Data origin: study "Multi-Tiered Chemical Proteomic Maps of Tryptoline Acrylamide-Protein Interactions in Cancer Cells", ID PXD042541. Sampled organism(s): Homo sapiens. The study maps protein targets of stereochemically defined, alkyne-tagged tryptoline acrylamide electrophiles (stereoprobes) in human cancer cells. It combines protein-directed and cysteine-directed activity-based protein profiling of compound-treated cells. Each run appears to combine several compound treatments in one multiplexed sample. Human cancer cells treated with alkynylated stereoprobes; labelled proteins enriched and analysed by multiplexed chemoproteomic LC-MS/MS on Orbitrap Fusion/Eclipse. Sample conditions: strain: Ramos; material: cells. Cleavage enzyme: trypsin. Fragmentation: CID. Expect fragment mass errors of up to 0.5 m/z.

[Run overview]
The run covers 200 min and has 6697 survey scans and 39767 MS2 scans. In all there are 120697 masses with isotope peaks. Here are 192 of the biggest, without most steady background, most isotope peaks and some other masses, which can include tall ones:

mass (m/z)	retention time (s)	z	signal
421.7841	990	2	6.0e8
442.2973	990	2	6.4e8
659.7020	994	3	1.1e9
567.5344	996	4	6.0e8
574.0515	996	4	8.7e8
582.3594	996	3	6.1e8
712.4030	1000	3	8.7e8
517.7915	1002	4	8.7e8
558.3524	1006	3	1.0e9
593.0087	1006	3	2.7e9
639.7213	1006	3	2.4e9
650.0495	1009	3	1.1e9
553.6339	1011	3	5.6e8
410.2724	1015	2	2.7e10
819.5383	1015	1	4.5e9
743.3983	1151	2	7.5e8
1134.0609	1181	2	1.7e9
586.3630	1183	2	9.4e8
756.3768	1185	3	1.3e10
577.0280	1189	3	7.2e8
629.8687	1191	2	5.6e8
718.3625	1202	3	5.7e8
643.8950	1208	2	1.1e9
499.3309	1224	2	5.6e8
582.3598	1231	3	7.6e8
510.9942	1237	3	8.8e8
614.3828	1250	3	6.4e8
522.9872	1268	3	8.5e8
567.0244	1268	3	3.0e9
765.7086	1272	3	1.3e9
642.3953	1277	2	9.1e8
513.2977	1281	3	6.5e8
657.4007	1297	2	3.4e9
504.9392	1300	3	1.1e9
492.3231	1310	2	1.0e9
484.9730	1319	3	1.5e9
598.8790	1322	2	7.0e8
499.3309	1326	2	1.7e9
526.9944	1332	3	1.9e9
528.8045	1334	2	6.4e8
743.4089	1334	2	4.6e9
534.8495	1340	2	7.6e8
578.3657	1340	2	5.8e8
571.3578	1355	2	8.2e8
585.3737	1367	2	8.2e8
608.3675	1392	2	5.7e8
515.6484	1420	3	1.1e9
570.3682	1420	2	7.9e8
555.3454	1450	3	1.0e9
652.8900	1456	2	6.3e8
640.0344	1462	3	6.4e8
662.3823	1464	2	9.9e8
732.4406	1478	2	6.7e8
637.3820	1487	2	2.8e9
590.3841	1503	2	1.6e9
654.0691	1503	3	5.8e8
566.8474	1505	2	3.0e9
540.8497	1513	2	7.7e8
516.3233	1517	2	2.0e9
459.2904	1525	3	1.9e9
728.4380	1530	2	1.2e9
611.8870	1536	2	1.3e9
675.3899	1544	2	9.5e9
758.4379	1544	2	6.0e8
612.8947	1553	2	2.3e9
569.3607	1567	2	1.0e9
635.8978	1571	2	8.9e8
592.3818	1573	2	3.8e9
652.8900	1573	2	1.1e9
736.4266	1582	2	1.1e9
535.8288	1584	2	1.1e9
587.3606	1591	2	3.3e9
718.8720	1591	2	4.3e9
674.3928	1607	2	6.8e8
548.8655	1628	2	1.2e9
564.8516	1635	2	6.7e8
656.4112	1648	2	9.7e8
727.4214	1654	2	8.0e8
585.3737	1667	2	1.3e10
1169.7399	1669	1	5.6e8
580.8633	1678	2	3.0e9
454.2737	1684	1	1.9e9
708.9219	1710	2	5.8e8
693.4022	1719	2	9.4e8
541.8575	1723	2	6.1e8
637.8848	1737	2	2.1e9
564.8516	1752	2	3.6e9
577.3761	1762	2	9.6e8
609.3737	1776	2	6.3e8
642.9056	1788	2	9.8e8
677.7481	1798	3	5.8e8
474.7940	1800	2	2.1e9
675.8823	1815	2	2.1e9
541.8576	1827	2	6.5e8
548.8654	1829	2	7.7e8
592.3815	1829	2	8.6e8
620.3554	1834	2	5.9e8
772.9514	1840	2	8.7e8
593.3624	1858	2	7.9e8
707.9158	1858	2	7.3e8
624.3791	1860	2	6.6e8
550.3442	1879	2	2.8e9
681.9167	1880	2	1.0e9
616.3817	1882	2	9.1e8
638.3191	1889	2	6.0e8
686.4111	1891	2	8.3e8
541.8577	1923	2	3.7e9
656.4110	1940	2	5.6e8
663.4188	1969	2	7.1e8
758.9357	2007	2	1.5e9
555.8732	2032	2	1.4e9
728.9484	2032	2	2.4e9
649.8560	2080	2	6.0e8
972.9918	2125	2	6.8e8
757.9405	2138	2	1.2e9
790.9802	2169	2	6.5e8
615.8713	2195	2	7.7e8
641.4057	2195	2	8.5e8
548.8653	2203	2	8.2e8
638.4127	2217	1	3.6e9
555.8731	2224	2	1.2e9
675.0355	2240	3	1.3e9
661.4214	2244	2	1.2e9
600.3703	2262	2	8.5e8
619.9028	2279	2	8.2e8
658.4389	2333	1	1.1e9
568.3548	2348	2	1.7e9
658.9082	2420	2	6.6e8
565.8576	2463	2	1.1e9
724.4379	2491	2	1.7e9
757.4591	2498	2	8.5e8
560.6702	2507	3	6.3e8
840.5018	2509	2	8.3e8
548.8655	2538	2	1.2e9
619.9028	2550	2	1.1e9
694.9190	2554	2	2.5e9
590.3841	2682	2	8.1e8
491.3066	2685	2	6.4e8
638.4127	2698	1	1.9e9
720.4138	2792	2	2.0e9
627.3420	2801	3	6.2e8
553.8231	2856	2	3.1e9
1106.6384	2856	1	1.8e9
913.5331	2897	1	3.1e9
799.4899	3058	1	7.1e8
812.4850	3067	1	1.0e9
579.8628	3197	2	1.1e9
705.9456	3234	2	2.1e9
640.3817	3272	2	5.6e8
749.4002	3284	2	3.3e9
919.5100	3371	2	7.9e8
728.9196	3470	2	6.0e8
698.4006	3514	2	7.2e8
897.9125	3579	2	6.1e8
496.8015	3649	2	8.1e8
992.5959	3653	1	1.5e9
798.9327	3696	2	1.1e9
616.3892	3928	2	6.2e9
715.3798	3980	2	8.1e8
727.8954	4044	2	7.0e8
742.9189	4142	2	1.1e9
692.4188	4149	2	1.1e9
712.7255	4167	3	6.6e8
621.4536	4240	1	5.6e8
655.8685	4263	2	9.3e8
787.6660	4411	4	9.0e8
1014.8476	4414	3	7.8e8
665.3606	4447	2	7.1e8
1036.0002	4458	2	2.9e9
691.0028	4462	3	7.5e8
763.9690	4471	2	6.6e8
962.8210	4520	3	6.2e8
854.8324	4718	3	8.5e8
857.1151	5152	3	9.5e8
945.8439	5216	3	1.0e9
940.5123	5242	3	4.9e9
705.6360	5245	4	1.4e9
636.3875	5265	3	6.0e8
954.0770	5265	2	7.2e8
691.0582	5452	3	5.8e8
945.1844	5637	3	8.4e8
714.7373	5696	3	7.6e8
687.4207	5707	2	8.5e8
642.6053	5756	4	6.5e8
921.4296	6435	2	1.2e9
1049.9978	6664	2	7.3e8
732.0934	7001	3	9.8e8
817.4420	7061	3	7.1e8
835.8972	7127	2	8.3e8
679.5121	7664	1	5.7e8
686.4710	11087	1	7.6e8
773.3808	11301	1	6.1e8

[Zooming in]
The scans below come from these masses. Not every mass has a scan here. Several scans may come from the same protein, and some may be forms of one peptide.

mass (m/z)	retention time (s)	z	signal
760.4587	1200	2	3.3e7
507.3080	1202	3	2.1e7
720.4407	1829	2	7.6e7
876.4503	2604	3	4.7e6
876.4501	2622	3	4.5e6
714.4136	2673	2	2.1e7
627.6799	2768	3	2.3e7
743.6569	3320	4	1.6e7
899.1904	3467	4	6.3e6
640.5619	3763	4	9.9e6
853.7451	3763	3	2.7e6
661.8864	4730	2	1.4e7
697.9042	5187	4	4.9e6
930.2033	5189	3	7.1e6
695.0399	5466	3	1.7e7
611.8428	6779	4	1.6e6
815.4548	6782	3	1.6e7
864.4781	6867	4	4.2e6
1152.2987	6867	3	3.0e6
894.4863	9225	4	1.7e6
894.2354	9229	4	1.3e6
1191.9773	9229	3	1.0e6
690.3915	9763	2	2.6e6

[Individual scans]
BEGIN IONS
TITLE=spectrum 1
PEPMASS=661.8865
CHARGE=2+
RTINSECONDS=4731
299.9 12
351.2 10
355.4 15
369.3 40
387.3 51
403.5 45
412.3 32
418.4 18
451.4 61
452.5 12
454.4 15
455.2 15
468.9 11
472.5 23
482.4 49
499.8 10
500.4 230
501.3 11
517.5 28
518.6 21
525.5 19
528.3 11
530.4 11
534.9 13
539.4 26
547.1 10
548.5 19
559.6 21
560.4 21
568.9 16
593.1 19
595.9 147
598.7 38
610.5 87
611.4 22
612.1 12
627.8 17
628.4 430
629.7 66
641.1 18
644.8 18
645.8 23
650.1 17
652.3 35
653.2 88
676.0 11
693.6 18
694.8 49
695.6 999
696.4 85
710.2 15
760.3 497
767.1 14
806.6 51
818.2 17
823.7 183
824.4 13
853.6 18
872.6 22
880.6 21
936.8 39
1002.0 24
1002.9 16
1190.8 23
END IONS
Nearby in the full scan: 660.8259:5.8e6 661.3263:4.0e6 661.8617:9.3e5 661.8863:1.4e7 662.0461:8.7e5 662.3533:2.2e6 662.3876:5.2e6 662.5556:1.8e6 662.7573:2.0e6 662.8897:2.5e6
Assignments: y1 = 451.4 | y3 = 695.6 | y4 = 823.7 | y4^2+ = 412.3 | y5 = 936.8 | b4 = 387.3 | b5 = 500.4 | b6 = 628.4 | b8 = 872.6 | y4-NH3 = 806.6 | y8-NH3 = 1190.8 | b4-H2O = 369.3 | b5-H2O = 482.4 | b6-H2O = 610.5 | a5 = 472.5 | precursor-H2O^2+ = 653.2 | y1 13C = 452.5 | b5 13C = 501.3
ID: DASLLQPFK(tmtpro)
Probability correct: 99%
Other candidates: n/a
Source protein: NAD kinase (NADK, O95544)

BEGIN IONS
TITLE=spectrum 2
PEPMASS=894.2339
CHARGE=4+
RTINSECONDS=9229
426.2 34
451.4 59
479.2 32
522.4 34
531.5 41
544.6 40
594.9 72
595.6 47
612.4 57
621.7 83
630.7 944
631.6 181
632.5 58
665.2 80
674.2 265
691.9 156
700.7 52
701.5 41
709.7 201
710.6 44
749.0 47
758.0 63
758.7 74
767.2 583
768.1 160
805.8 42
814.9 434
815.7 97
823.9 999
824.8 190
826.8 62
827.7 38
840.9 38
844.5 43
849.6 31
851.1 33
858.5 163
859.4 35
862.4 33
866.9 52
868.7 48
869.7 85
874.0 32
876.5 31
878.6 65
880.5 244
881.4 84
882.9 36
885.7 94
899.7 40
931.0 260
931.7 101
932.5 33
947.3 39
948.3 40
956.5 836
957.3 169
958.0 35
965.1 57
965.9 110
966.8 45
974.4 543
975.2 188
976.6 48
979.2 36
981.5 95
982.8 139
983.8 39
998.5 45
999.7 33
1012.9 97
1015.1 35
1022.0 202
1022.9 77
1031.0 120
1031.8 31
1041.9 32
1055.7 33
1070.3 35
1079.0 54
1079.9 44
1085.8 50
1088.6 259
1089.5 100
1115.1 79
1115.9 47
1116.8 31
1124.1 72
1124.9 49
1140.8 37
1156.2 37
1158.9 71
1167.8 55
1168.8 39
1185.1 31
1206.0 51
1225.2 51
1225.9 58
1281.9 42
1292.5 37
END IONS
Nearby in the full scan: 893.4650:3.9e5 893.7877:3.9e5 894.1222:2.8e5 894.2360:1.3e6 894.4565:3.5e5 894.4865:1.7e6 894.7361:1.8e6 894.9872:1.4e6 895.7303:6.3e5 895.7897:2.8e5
Assignments: y1 = 451.4 | y2 = 522.4 | y10^2+ = 674.2 | y12^2+ = 767.2 | y13^2+ = 823.9 | y14^2+ = 880.5 | y15^2+ = 931.0 | y17^2+ = 1031.0 | b2 = 531.5 | b7 = 1055.7 | b3 or y9^2+ = 630.7 | y11^2+ or b4-H2O = 709.7 | y6 or y16^2+ = 974.4
ID: (tmtpro)-LLVPVNDADSADISTLLDASATLEEGHAK(tmtpro)
Probability correct: 99%
Other candidates: n/a
Source protein: Tumor necrosis factor receptor superfamily member 10D (TNFRSF10D, Q9UBN6)

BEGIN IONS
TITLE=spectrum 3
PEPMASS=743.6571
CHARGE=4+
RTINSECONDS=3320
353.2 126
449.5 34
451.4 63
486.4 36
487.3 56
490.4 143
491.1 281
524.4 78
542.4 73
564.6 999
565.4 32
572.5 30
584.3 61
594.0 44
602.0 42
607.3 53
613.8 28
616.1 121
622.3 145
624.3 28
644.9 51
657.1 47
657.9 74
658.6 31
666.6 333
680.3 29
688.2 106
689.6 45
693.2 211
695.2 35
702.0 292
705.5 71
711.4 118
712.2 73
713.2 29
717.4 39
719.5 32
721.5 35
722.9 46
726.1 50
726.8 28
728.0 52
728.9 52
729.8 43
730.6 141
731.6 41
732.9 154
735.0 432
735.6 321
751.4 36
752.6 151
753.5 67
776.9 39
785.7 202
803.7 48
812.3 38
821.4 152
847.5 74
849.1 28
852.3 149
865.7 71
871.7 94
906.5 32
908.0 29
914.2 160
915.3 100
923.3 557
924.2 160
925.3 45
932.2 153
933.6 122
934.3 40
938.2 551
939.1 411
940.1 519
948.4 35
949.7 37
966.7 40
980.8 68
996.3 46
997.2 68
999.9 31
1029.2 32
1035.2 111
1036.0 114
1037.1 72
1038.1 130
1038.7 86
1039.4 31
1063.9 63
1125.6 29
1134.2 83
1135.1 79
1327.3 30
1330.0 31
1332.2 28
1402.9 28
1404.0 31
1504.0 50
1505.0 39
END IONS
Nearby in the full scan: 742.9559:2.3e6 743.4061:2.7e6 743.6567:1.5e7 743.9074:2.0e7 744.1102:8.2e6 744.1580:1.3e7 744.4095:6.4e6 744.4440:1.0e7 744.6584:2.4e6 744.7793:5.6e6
Assignments: y1 = 451.4 | y3 = 980.8 | y3^2+ = 491.1 | y4^2+ = 564.6 | y5^2+ = 622.3 | y7^2+ = 735.0 | y8^2+ = 785.7 | y9^2+ = 821.4 | y10^2+ = 871.7 | y15^2+ = 1134.2 | b3 = 705.5 | b3^2+ = 353.2 | b8^2+ = 616.1 | b9^2+ = 666.6 | b10^2+ = 702.0 | b11^2+ = 752.6 | b14^2+ = 923.3 | b16-H2O^2+ = 1036.0 | b10-H2O^2+ or b10-NH3^2+ = 693.2
ID: (tmtpro)-REDGGYTFTATPEDFPK(tmtpro)K(tmtpro)
Probability correct: 99%
Other candidates: n/a
Source protein: Transducin beta-like protein 2 (TBL2, Q9Y4P3)

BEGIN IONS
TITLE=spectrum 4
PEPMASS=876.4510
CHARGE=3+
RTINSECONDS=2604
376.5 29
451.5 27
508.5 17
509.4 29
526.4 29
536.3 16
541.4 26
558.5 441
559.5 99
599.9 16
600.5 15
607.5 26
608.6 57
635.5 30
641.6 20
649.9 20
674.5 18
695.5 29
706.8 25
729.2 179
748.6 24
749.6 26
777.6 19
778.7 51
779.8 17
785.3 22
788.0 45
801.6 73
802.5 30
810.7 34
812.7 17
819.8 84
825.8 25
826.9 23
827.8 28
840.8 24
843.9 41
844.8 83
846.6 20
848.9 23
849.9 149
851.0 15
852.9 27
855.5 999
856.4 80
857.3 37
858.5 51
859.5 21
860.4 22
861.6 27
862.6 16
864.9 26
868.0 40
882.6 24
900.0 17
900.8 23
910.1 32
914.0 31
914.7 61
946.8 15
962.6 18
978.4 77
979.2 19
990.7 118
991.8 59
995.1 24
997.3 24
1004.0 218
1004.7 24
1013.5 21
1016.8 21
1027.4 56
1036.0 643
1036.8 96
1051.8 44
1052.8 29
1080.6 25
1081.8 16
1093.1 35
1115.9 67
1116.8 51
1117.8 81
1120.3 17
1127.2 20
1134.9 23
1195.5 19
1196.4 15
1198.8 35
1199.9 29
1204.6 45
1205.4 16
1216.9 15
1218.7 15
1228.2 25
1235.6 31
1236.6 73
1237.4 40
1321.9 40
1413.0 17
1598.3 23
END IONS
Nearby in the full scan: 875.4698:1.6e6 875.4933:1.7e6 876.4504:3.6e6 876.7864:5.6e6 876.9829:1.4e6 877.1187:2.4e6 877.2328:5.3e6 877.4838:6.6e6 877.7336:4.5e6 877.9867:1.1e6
Assignments: y5 = 558.5 | y7 = 801.6 | y9 = 1051.8 | y14^2+ = 819.8 | y17^2+ = 997.3 | b1 = 376.5 | b3 = 635.5 | b4 = 748.6 | b6 = 990.7 | b15^2+ = 1036.0 | y19-H2O^2+ = 1117.8 | a3 = 607.5 | y5 13C = 559.5 | y7 13C = 802.5 | b6 13C = 991.8 | y9 13C = 1052.8
ID: (tmtpro)-AC(cam)VLQNPQTIM(ox)HIQDPASQR
Probability correct: 99%
Other candidates: n/a
Source protein: NAD kinase (NADK, O95544)

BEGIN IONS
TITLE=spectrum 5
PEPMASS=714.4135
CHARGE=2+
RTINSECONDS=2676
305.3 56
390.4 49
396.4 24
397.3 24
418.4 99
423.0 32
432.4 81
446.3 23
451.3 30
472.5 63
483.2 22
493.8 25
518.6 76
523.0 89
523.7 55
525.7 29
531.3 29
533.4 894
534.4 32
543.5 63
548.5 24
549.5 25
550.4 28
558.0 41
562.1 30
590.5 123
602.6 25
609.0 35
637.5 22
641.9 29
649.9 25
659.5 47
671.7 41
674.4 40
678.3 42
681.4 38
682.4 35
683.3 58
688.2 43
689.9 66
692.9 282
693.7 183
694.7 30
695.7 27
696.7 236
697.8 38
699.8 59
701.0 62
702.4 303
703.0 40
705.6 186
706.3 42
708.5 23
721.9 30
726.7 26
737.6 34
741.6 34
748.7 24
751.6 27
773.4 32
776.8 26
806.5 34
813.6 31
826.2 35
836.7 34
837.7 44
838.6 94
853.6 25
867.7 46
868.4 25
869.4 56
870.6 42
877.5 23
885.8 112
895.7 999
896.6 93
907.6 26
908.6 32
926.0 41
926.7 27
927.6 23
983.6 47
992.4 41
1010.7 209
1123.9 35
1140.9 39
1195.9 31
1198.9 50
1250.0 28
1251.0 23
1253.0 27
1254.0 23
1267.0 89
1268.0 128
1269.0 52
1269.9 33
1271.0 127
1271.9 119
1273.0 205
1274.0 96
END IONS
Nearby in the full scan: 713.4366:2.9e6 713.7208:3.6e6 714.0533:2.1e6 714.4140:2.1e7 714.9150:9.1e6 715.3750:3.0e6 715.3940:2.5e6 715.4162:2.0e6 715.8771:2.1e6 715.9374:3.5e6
Assignments: y5 = 543.5 | y7 = 741.6 | y8 = 838.6 | y9 = 895.7 | y10 = 1010.7 | b1 = 418.4 | b2 = 533.4 | b3 = 590.5 | b6 = 885.8 | b6-H2O = 867.7 | a1 = 390.4 | a4 = 659.5 | precursor-H2O^2+ = 705.6 | b2 13C = 534.4 | y9 13C = 896.6
ID: (tmtpro)-IDGPPTPASLR
Probability correct: 99%
Other candidates: n/a
Source protein: Pre-mRNA cleavage complex 2 protein Pcf11 (PCF11, O94913)

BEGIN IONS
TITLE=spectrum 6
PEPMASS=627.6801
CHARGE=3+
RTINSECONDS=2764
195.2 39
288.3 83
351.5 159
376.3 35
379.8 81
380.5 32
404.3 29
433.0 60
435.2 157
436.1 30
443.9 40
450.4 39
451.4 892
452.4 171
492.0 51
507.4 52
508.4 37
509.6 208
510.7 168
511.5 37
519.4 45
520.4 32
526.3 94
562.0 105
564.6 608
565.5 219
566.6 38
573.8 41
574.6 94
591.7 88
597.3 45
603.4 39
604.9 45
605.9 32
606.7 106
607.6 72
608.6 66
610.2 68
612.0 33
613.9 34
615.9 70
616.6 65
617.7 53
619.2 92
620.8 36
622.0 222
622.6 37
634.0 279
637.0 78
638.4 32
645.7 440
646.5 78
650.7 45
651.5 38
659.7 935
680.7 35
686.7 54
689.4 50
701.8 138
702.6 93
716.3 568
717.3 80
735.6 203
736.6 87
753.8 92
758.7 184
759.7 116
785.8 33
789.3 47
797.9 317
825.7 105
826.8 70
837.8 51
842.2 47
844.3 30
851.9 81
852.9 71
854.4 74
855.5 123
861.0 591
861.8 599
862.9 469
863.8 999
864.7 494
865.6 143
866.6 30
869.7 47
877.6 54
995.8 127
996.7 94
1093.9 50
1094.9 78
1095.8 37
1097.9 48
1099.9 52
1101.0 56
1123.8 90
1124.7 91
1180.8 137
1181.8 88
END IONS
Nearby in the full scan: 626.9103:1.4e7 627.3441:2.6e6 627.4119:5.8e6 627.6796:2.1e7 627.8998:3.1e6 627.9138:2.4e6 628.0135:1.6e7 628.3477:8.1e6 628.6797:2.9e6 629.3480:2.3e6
Assignments: y1 = 451.4 | y2 = 564.6 | y3^2+ = 351.5 | y4 = 758.7 | y6^2+ = 509.6 | y10^2+ = 753.8 | b3 = 606.7 | b4 = 735.6 | b5^2+ = 433.0 | b6 = 995.8 | b7 = 1123.8 | b8 = 1180.8 | b9^2+ = 659.7 | b10^2+ = 716.3 | precursor-H2O^3+ = 622.0 | y1 13C = 452.4 | y2 13C = 565.5 | b4 13C = 736.6 | y4 13C = 759.7 | b6 13C = 996.7 | b8 13C = 1181.8
ID: (tmtpro)-AMVEEMQGHLK(tmtpro)
Probability correct: 99%
Other candidates: n/a
Source protein: Transducin beta-like protein 2 (TBL2, Q9Y4P3)

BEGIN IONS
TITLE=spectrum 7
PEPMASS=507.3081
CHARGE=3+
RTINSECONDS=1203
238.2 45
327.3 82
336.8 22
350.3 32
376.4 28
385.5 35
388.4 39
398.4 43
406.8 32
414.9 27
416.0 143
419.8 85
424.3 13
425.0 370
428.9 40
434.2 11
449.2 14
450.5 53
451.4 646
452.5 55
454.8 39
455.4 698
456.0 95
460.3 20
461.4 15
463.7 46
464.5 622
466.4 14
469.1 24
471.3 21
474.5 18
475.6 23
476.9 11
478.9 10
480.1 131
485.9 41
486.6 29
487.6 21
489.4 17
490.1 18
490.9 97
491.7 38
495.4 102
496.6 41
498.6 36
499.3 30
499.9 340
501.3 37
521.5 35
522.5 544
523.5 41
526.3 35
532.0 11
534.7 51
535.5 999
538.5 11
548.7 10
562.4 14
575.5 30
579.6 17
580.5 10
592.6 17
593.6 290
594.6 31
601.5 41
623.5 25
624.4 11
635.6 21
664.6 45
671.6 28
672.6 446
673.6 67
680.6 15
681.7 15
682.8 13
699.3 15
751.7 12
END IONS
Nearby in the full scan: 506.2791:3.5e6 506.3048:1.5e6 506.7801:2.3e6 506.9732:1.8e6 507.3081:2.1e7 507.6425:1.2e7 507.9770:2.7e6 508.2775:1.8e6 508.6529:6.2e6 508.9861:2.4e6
Assignments: y1 = 451.4 | y2 = 522.5 | y3 = 593.6 | y4 = 664.6 | y6^2+ = 425.0 | b4 = 601.5 | b5 = 672.6 | b7^2+ = 428.9 | b8^2+ = 464.5 | b9^2+ = 499.9 | b10^2+ = 535.5 | y3-H2O = 575.5 | y6-H2O^2+ = 416.0 | b7-H2O^2+ = 419.8 | b9-H2O^2+ = 490.9 | b2-H2O or b8-H2O^2+ = 455.4 | y1 13C = 452.5 | y2 13C = 523.5 | y3 13C = 594.6 | b5 13C = 673.6
ID: (tmtpro)-APGAAPSAAAK(tmtpro)
Probability correct: 99%
Other candidates: n/a
Source protein: Krueppel-like factor 16 (KLF16, Q9BXK1)

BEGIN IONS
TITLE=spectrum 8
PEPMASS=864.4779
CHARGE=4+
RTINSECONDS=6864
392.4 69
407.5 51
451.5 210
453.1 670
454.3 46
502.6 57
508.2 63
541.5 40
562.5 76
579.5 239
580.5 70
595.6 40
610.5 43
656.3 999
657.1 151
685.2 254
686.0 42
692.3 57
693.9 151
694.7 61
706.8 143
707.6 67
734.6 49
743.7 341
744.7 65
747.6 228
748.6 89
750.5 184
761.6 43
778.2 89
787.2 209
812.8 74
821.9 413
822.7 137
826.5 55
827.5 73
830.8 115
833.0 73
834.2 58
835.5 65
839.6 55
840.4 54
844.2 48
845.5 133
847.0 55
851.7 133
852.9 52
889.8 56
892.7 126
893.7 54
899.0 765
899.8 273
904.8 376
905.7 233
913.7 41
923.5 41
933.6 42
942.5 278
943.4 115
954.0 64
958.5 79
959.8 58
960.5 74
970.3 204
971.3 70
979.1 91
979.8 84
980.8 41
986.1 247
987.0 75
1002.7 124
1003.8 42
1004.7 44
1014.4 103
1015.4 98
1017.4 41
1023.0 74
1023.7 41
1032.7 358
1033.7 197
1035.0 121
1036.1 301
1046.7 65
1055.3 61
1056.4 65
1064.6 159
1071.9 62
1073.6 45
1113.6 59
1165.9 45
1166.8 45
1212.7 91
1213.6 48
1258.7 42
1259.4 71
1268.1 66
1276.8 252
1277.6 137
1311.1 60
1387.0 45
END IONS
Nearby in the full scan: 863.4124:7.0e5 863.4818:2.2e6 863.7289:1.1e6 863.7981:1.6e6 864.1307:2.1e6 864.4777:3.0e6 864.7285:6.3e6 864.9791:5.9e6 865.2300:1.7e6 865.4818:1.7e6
Assignments: y1 = 451.5 | y2 = 579.5 | y5 = 904.8 | y5^2+ = 453.1 | y9 = 1311.1 | y9^2+ = 656.3 | y10^2+ = 706.8 | y14^2+ = 899.0 | y15^2+ = 942.5 | b1 = 392.4 | b4 = 747.6 | b7 = 1032.7 | b11 = 1387.0 | b12^2+ = 743.7 | b13^2+ = 787.2 | b14^2+ = 830.8 | b17^2+ = 979.1 | b14-H2O^2+ = 821.9 | b17-H2O^2+ = 970.3 | y2 13C = 580.5 | b4 13C = 748.6 | y5 13C = 905.7 | b7 13C = 1033.7
ID: (tmtpro)-SPEEPSTPGTVVSSPSISTPPIVPDIQK(tmtpro)
Probability correct: 99%
Other candidates: n/a
Source protein: Pre-mRNA cleavage complex 2 protein Pcf11 (PCF11, O94913)

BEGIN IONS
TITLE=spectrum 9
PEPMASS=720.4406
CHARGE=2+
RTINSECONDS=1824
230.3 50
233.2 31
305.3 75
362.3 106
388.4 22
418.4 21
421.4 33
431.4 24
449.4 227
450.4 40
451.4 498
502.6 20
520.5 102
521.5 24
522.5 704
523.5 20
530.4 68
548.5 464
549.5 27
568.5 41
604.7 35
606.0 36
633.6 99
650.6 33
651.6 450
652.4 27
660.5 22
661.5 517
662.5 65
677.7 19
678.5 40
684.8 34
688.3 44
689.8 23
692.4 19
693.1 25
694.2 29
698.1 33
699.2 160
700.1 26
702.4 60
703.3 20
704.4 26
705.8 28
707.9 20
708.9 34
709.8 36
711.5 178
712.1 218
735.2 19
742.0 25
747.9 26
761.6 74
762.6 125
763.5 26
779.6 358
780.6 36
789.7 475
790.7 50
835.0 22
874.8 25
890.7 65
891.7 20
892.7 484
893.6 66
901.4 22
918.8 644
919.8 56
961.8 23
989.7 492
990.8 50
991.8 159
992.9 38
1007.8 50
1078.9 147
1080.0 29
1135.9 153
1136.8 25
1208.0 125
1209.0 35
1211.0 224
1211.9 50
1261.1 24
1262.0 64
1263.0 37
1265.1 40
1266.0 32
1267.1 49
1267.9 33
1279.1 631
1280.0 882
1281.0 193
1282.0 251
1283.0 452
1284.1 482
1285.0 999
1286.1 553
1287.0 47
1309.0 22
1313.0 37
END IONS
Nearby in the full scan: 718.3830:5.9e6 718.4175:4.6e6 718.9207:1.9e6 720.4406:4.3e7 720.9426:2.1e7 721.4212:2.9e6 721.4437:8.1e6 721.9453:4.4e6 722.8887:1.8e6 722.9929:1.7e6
Assignments: y1 = 451.4 | y2 = 522.5 | y3 = 651.6 | y4 = 779.6 | y5 = 892.7 | y6 = 991.8 | y7 = 1078.9 | b1 = 362.3 | b2 = 449.4 | b3 = 548.5 | b4 = 661.5 | b5 = 789.7 | b6 = 918.8 | b7 = 989.7 | y4-NH3 = 762.6 | b2-H2O = 431.4 | b3-H2O = 530.4 | a2 = 421.4 | a3 = 520.5 | y3-H2O or a4 = 633.6 | precursor-H2O^2+ = 711.5 | b2 13C = 450.4 | y2 13C = 523.5 | b3 13C = 549.5 | y3 13C = 652.4 | b4 13C = 662.5 | y4-NH3 13C = 763.5 | y4 13C = 780.6 | b5 13C = 790.7 | y5 13C = 893.6 | b6 13C = 919.8 | b7 13C = 990.8 | y6 13C = 992.9 | y7 13C = 1080.0
ID: (tmtpro)-GSVLQEAK(tmtpro)
Probability correct: 99%
Other candidates: n/a
Source protein: Isoform 1 of Scavenger receptor class B member 1 (SCARB1, Q8WTV0-2) (or a close relative)

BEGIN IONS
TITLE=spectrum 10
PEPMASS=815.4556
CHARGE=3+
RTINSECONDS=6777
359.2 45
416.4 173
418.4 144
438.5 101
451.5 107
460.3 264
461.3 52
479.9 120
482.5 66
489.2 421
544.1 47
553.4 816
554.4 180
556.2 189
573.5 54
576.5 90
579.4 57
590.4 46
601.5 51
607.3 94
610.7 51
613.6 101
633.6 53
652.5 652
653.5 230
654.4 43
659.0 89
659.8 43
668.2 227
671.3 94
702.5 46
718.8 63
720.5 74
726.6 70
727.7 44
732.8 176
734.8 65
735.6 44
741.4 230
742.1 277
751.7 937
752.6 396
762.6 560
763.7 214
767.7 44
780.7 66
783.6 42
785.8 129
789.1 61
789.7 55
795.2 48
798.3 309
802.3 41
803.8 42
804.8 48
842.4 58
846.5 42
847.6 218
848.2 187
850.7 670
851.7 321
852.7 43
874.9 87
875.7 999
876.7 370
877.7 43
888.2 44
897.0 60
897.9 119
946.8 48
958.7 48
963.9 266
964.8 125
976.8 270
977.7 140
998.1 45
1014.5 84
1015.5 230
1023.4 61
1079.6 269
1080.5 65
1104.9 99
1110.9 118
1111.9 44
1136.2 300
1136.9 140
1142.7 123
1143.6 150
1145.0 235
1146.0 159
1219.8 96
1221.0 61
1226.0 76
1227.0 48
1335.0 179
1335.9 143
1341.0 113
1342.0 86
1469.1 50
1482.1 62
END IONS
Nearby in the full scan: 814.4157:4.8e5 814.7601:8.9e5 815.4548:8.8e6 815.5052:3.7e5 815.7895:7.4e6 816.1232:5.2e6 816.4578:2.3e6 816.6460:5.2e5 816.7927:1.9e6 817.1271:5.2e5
Assignments: y3 = 416.4 | y4 = 553.4 | y5 = 652.5 | y6 = 751.7 | y7 = 850.7 | y8 = 963.9 | y8^2+ = 482.5 | y9 = 1110.9 | y9^2+ = 556.2 | y10 = 1226.0 | y10^2+ = 613.6 | y11 = 1341.0 | y11^2+ = 671.3 | y12 = 1469.1 | y13^2+ = 785.8 | y18^2+ = 1014.5 | b1 = 418.4 | b3 = 576.5 | b4 = 633.6 | b5 = 762.6 | b6 = 875.7 | b6^2+ = 438.5 | b7 = 976.8 | b8 = 1104.9 | b9 = 1219.8 | b10 = 1335.0 | b10^2+ = 668.2 | b11^2+ = 741.4 | b12^2+ = 798.3 | b13^2+ = 847.6 | b16^2+ = 1015.5 | b7-H2O = 958.7 | b9-H2O^2+ = 601.5 | b10-H2O^2+ = 659.0 | b12-H2O^2+ = 789.1 | b14-H2O^2+ = 888.2 | y4 13C = 554.4 | y5 13C = 653.5 | y6 13C = 752.6 | b5 13C = 763.7 | y7 13C = 851.7 | b6 13C = 876.7 | y8 13C = 964.8 | b7 13C = 977.7 | y9 13C = 1111.9 | b9 13C = 1221.0 | y10 13C = 1227.0 | b10 13C = 1335.9 | y11 13C = 1342.0
ID: (tmtpro)-LASGEITQDDFLVVVHQIR
Probability correct: 99%
Other candidates: n/a
Source protein: Pre-mRNA cleavage complex 2 protein Pcf11 (PCF11, O94913)

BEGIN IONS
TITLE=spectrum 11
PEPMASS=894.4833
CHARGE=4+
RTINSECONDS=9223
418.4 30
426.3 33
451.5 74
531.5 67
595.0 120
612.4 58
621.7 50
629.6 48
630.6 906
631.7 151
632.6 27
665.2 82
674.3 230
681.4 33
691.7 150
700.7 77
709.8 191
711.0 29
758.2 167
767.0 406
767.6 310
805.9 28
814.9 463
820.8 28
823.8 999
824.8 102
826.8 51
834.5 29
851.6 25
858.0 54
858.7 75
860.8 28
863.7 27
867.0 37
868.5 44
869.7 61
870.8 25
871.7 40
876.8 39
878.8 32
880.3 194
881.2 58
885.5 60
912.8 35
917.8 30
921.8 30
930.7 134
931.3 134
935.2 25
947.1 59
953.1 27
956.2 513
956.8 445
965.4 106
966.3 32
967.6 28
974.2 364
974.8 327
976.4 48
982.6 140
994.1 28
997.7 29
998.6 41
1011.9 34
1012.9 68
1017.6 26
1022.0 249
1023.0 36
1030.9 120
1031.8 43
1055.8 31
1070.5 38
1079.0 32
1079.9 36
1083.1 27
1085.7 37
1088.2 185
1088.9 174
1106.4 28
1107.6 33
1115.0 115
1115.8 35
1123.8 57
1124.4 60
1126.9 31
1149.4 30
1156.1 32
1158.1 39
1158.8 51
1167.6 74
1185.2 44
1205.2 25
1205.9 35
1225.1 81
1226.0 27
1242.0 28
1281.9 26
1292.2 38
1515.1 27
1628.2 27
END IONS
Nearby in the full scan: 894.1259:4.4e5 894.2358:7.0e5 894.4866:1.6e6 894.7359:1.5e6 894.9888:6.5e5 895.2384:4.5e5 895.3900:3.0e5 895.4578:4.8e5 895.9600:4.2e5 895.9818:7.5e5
Assignments: nothing assigned
ID: none found

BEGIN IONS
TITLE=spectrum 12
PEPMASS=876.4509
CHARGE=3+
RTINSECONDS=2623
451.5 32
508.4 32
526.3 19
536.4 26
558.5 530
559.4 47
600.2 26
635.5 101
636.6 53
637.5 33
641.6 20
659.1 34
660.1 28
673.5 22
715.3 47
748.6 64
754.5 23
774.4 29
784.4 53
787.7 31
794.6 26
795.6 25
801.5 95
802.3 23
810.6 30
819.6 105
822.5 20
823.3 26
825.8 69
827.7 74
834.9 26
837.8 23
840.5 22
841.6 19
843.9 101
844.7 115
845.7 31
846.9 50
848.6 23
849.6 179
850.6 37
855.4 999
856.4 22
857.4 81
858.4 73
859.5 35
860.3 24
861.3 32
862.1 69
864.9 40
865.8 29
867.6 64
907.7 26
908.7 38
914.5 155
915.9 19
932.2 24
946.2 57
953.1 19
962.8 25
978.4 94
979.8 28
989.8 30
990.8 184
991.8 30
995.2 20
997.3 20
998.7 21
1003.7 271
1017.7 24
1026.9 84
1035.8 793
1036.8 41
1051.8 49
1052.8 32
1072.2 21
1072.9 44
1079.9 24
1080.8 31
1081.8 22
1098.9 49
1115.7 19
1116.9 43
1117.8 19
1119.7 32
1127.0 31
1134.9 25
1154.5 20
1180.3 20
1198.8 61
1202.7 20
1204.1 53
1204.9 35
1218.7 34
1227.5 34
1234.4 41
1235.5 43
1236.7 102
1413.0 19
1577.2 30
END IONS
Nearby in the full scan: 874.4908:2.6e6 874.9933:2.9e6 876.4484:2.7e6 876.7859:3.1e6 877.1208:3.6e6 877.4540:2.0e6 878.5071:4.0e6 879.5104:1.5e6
Same precursor as scan 4 and at about the same time. Recurring here: scan 4's b4, b6, b15^2+, y5, y7, y9, y14^2+ and y17^2+.
Assignments: y5 = 558.5 | y6 = 673.5 | y7 = 801.5 | y9 = 1051.8 | y14^2+ = 819.6 | y17^2+ = 997.3 | b2 = 536.4 | b3 = 635.5 | b4 = 748.6 | b6 = 990.8 | b12^2+ = 857.4 | b14^2+ = 978.4 | b15^2+ = 1035.8 | b17^2+ = 1119.7 | b15-H2O^2+ = 1026.9 | a2 = 508.4 | y8 or b13^2+ = 914.5 | y5 13C = 559.4 | b3 13C = 636.6 | b6 13C = 991.8 | y9 13C = 1052.8
ID: (tmtpro)-AC(cam)VLQNPQTIM(ox)HIQDPASQR
Probability correct: 99%
Other candidates: n/a
Source protein: NAD kinase (NADK, O95544)

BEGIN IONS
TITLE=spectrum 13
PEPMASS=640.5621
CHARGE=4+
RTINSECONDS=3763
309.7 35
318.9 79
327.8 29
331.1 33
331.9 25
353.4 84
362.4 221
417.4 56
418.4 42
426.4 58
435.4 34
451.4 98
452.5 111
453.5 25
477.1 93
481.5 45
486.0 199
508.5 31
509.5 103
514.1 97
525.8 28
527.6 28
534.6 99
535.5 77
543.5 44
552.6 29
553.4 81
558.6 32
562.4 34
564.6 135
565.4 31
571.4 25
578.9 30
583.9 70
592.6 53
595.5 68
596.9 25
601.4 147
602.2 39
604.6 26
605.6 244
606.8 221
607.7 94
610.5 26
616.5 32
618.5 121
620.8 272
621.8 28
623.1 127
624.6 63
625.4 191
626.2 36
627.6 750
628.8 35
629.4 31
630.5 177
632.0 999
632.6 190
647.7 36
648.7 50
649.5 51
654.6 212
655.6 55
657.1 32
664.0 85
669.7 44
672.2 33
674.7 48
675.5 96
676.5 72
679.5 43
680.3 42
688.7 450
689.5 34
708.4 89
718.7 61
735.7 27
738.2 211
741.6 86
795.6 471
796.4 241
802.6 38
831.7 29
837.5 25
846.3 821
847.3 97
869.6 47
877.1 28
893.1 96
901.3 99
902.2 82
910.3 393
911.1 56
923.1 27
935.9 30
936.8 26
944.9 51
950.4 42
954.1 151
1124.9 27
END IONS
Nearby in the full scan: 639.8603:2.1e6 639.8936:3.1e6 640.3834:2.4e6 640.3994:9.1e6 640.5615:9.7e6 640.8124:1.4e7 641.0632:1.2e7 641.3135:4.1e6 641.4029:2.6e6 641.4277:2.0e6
Assignments: y9^2+ = 606.8 | y10^2+ = 688.7 | y11^2+ = 738.2 | y12^2+ = 795.6 | y13^2+ = 846.3 | y13^3+ = 564.6 | y14^2+ = 910.3 | b1 = 452.5 | b2 = 553.4 | b16^3+ or b4 = 741.6 | b1 13C = 453.5
ID: (tmtpro)-FTTSQTDVYADHLDWHYR
Probability correct: 99%
Other candidates: n/a
Source protein: Pre-mRNA cleavage complex 2 protein Pcf11 (PCF11, O94913)

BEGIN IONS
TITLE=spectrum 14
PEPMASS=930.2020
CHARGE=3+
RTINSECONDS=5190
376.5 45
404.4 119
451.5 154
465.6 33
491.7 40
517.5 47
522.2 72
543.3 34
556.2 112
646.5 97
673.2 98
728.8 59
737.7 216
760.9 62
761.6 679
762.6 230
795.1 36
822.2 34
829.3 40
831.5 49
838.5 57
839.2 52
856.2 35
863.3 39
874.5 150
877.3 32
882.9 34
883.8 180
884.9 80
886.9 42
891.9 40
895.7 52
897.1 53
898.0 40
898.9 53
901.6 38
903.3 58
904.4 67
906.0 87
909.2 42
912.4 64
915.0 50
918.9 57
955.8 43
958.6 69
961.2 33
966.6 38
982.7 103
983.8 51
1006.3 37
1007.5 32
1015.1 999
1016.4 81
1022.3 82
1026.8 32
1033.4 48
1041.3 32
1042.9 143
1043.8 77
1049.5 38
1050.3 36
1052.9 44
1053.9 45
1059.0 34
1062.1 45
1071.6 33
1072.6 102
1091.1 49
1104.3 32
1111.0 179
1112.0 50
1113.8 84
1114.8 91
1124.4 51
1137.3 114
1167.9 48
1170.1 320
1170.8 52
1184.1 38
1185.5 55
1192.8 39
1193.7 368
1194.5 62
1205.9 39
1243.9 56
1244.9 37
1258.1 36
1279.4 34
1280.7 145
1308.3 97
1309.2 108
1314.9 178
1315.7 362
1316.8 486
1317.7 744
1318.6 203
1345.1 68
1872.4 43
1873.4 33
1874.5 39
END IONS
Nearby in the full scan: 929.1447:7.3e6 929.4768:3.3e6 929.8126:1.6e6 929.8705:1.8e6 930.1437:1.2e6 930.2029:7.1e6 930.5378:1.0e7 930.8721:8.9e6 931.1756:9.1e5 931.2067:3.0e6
Assignments: y1 = 451.5 | y2 = 883.8 | y3 = 982.7 | y4 = 1053.9 | y5 = 1111.0 | y5^2+ = 556.2 | y6 = 1258.1 | y7 = 1345.1 | y7^2+ = 673.2 | y8^2+ = 737.7 | y9^2+ = 795.1 | y11^2+ = 874.5 | y14^2+ = 1015.1 | b1 = 404.4 | b2 = 517.5 | b3 = 646.5 | b4 = 761.6 | b7 = 1042.9 | b8 = 1113.8 | b10 = 1315.7 | b17^2+ = 1170.1 | a1 = 376.5 | b4 13C = 762.6 | y2 13C = 884.9 | y3 13C = 983.8 | b7 13C = 1043.8 | y5 13C = 1112.0
ID: (tmtpro)-VLEDPAIASDESFGAVK(tmtpro)K(tmtpro)
Probability correct: 99%
Other candidates: n/a
Source protein: NAD kinase (NADK, O95544)

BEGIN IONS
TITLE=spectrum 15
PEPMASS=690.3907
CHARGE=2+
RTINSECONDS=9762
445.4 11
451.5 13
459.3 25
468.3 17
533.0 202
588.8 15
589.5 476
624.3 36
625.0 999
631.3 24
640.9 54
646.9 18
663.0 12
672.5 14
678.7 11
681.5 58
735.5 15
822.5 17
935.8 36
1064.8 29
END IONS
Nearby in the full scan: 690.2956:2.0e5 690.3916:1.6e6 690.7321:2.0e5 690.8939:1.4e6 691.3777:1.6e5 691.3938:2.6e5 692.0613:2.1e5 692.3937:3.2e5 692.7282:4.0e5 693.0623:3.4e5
Assignments: y4 = 445.4 | b6 = 935.8 | b7 = 1064.8 | b7^2+ = 533.0 | precursor-H2O^2+ = 681.5
ID: (tmtpro)-FDPASIELAL
Probability correct: 90%
Other candidates: n/a
Source protein: Isoform 2 of Far upstream element-binding protein 1 (FUBP1, Q96AE4-2)

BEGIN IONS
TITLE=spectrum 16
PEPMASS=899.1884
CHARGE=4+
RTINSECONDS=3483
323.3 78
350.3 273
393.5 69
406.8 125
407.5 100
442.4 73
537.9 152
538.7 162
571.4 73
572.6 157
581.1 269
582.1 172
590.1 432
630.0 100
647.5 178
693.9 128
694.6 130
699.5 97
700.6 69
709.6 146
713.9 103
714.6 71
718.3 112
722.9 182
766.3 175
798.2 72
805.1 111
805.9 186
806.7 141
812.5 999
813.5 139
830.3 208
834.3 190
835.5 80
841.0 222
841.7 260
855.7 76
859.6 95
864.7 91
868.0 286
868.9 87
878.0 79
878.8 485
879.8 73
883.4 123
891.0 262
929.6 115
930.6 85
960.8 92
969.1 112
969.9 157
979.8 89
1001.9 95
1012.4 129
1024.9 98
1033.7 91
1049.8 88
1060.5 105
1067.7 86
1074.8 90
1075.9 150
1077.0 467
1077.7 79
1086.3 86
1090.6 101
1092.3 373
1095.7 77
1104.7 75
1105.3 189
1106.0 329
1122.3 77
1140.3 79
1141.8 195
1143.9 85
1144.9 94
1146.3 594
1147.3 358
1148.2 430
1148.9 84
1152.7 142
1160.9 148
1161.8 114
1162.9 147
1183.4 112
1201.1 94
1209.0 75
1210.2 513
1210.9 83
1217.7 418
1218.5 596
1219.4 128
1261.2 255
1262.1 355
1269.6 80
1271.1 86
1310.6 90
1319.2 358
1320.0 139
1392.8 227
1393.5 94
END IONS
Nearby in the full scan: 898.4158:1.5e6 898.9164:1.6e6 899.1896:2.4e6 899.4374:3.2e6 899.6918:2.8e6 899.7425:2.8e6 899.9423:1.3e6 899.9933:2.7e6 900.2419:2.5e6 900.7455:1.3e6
Assignments: y20^2+ = 1075.9 | y24^3+ = 841.0 | b1 = 442.4 | b2 = 571.4 | b3 = 699.5 | b3^2+ = 350.3 | b4 = 812.5 | b4^2+ = 406.8 | b6^2+ = 537.9 | b8^2+ = 630.0 | b9^2+ = 693.9 | b4 13C = 813.5
ID: (tmtpro)-HEQIFDSPQGPNFNGPHGPGNQSFSNPLNR
Probability correct: 95%
Other candidates: n/a
Source protein: Pre-mRNA cleavage complex 2 protein Pcf11 (PCF11, O94913)

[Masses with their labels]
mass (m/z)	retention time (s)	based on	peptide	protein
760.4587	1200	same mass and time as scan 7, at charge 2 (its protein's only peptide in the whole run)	(tmtpro)-APGAAPSAAAK(tmtpro)	KLF16 (rests on one peptide)
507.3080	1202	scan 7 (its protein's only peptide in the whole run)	(tmtpro)-APGAAPSAAAK(tmtpro)	KLF16 (rests on one peptide)
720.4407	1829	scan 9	(tmtpro)-GSVLQEAK(tmtpro)	SCARB1 (or a close relative)
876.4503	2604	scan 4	(tmtpro)-AC(cam)VLQNPQTIM(ox)HIQDPASQR	NADK
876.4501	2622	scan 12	(tmtpro)-AC(cam)VLQNPQTIM(ox)HIQDPASQR	NADK
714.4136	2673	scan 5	(tmtpro)-IDGPPTPASLR	PCF11
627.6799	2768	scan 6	(tmtpro)-AMVEEMQGHLK(tmtpro)	TBL2
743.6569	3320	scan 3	(tmtpro)-REDGGYTFTATPEDFPK(tmtpro)K(tmtpro)	TBL2
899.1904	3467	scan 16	(tmtpro)-HEQIFDSPQGPNFNGPHGPGNQSFSNPLNR	PCF11
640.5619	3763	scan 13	(tmtpro)-FTTSQTDVYADHLDWHYR	PCF11
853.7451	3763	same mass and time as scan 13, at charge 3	(tmtpro)-FTTSQTDVYADHLDWHYR	PCF11
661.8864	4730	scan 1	DASLLQPFK(tmtpro)	NADK
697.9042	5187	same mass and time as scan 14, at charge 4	(tmtpro)-VLEDPAIASDESFGAVK(tmtpro)K(tmtpro)	NADK
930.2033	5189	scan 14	(tmtpro)-VLEDPAIASDESFGAVK(tmtpro)K(tmtpro)	NADK
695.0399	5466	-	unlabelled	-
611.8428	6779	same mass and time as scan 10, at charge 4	(tmtpro)-LASGEITQDDFLVVVHQIR	PCF11
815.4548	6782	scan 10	(tmtpro)-LASGEITQDDFLVVVHQIR	PCF11
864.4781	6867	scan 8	(tmtpro)-SPEEPSTPGTVVSSPSISTPPIVPDIQK(tmtpro)	PCF11
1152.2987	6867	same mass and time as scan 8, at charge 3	(tmtpro)-SPEEPSTPGTVVSSPSISTPPIVPDIQK(tmtpro)	PCF11
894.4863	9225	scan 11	unlabelled	-
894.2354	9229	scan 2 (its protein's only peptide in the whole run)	(tmtpro)-LLVPVNDADSADISTLLDASATLEEGHAK(tmtpro)	TNFRSF10D (rests on one peptide)
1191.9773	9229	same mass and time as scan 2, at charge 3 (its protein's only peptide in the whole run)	(tmtpro)-LLVPVNDADSADISTLLDASATLEEGHAK(tmtpro)	TNFRSF10D (rests on one peptide)
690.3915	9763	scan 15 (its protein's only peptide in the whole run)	(tmtpro)-FDPASIELAL	FUBP1 (rests on one peptide)

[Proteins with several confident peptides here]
- Scans 1, 4, 12 and 14: 3 peptides of NAD kinase (NADK, O95544). These scans cover residues 78-97, 115-123 and 142-159 of its 446 residues.
- Scans 3 and 6: 2 peptides of Transducin beta-like protein 2 (TBL2, Q9Y4P3). These scans cover residues 169-186 and 407-417 of its 447 residues.
- Scans 5, 8, 10, 13 and 16: 5 peptides of Pre-mRNA cleavage complex 2 protein Pcf11 (PCF11, O94913). These scans cover residues 169-196, 672-690, 780-790, 1155-1184 and 1350-1367 of its 1555 residues.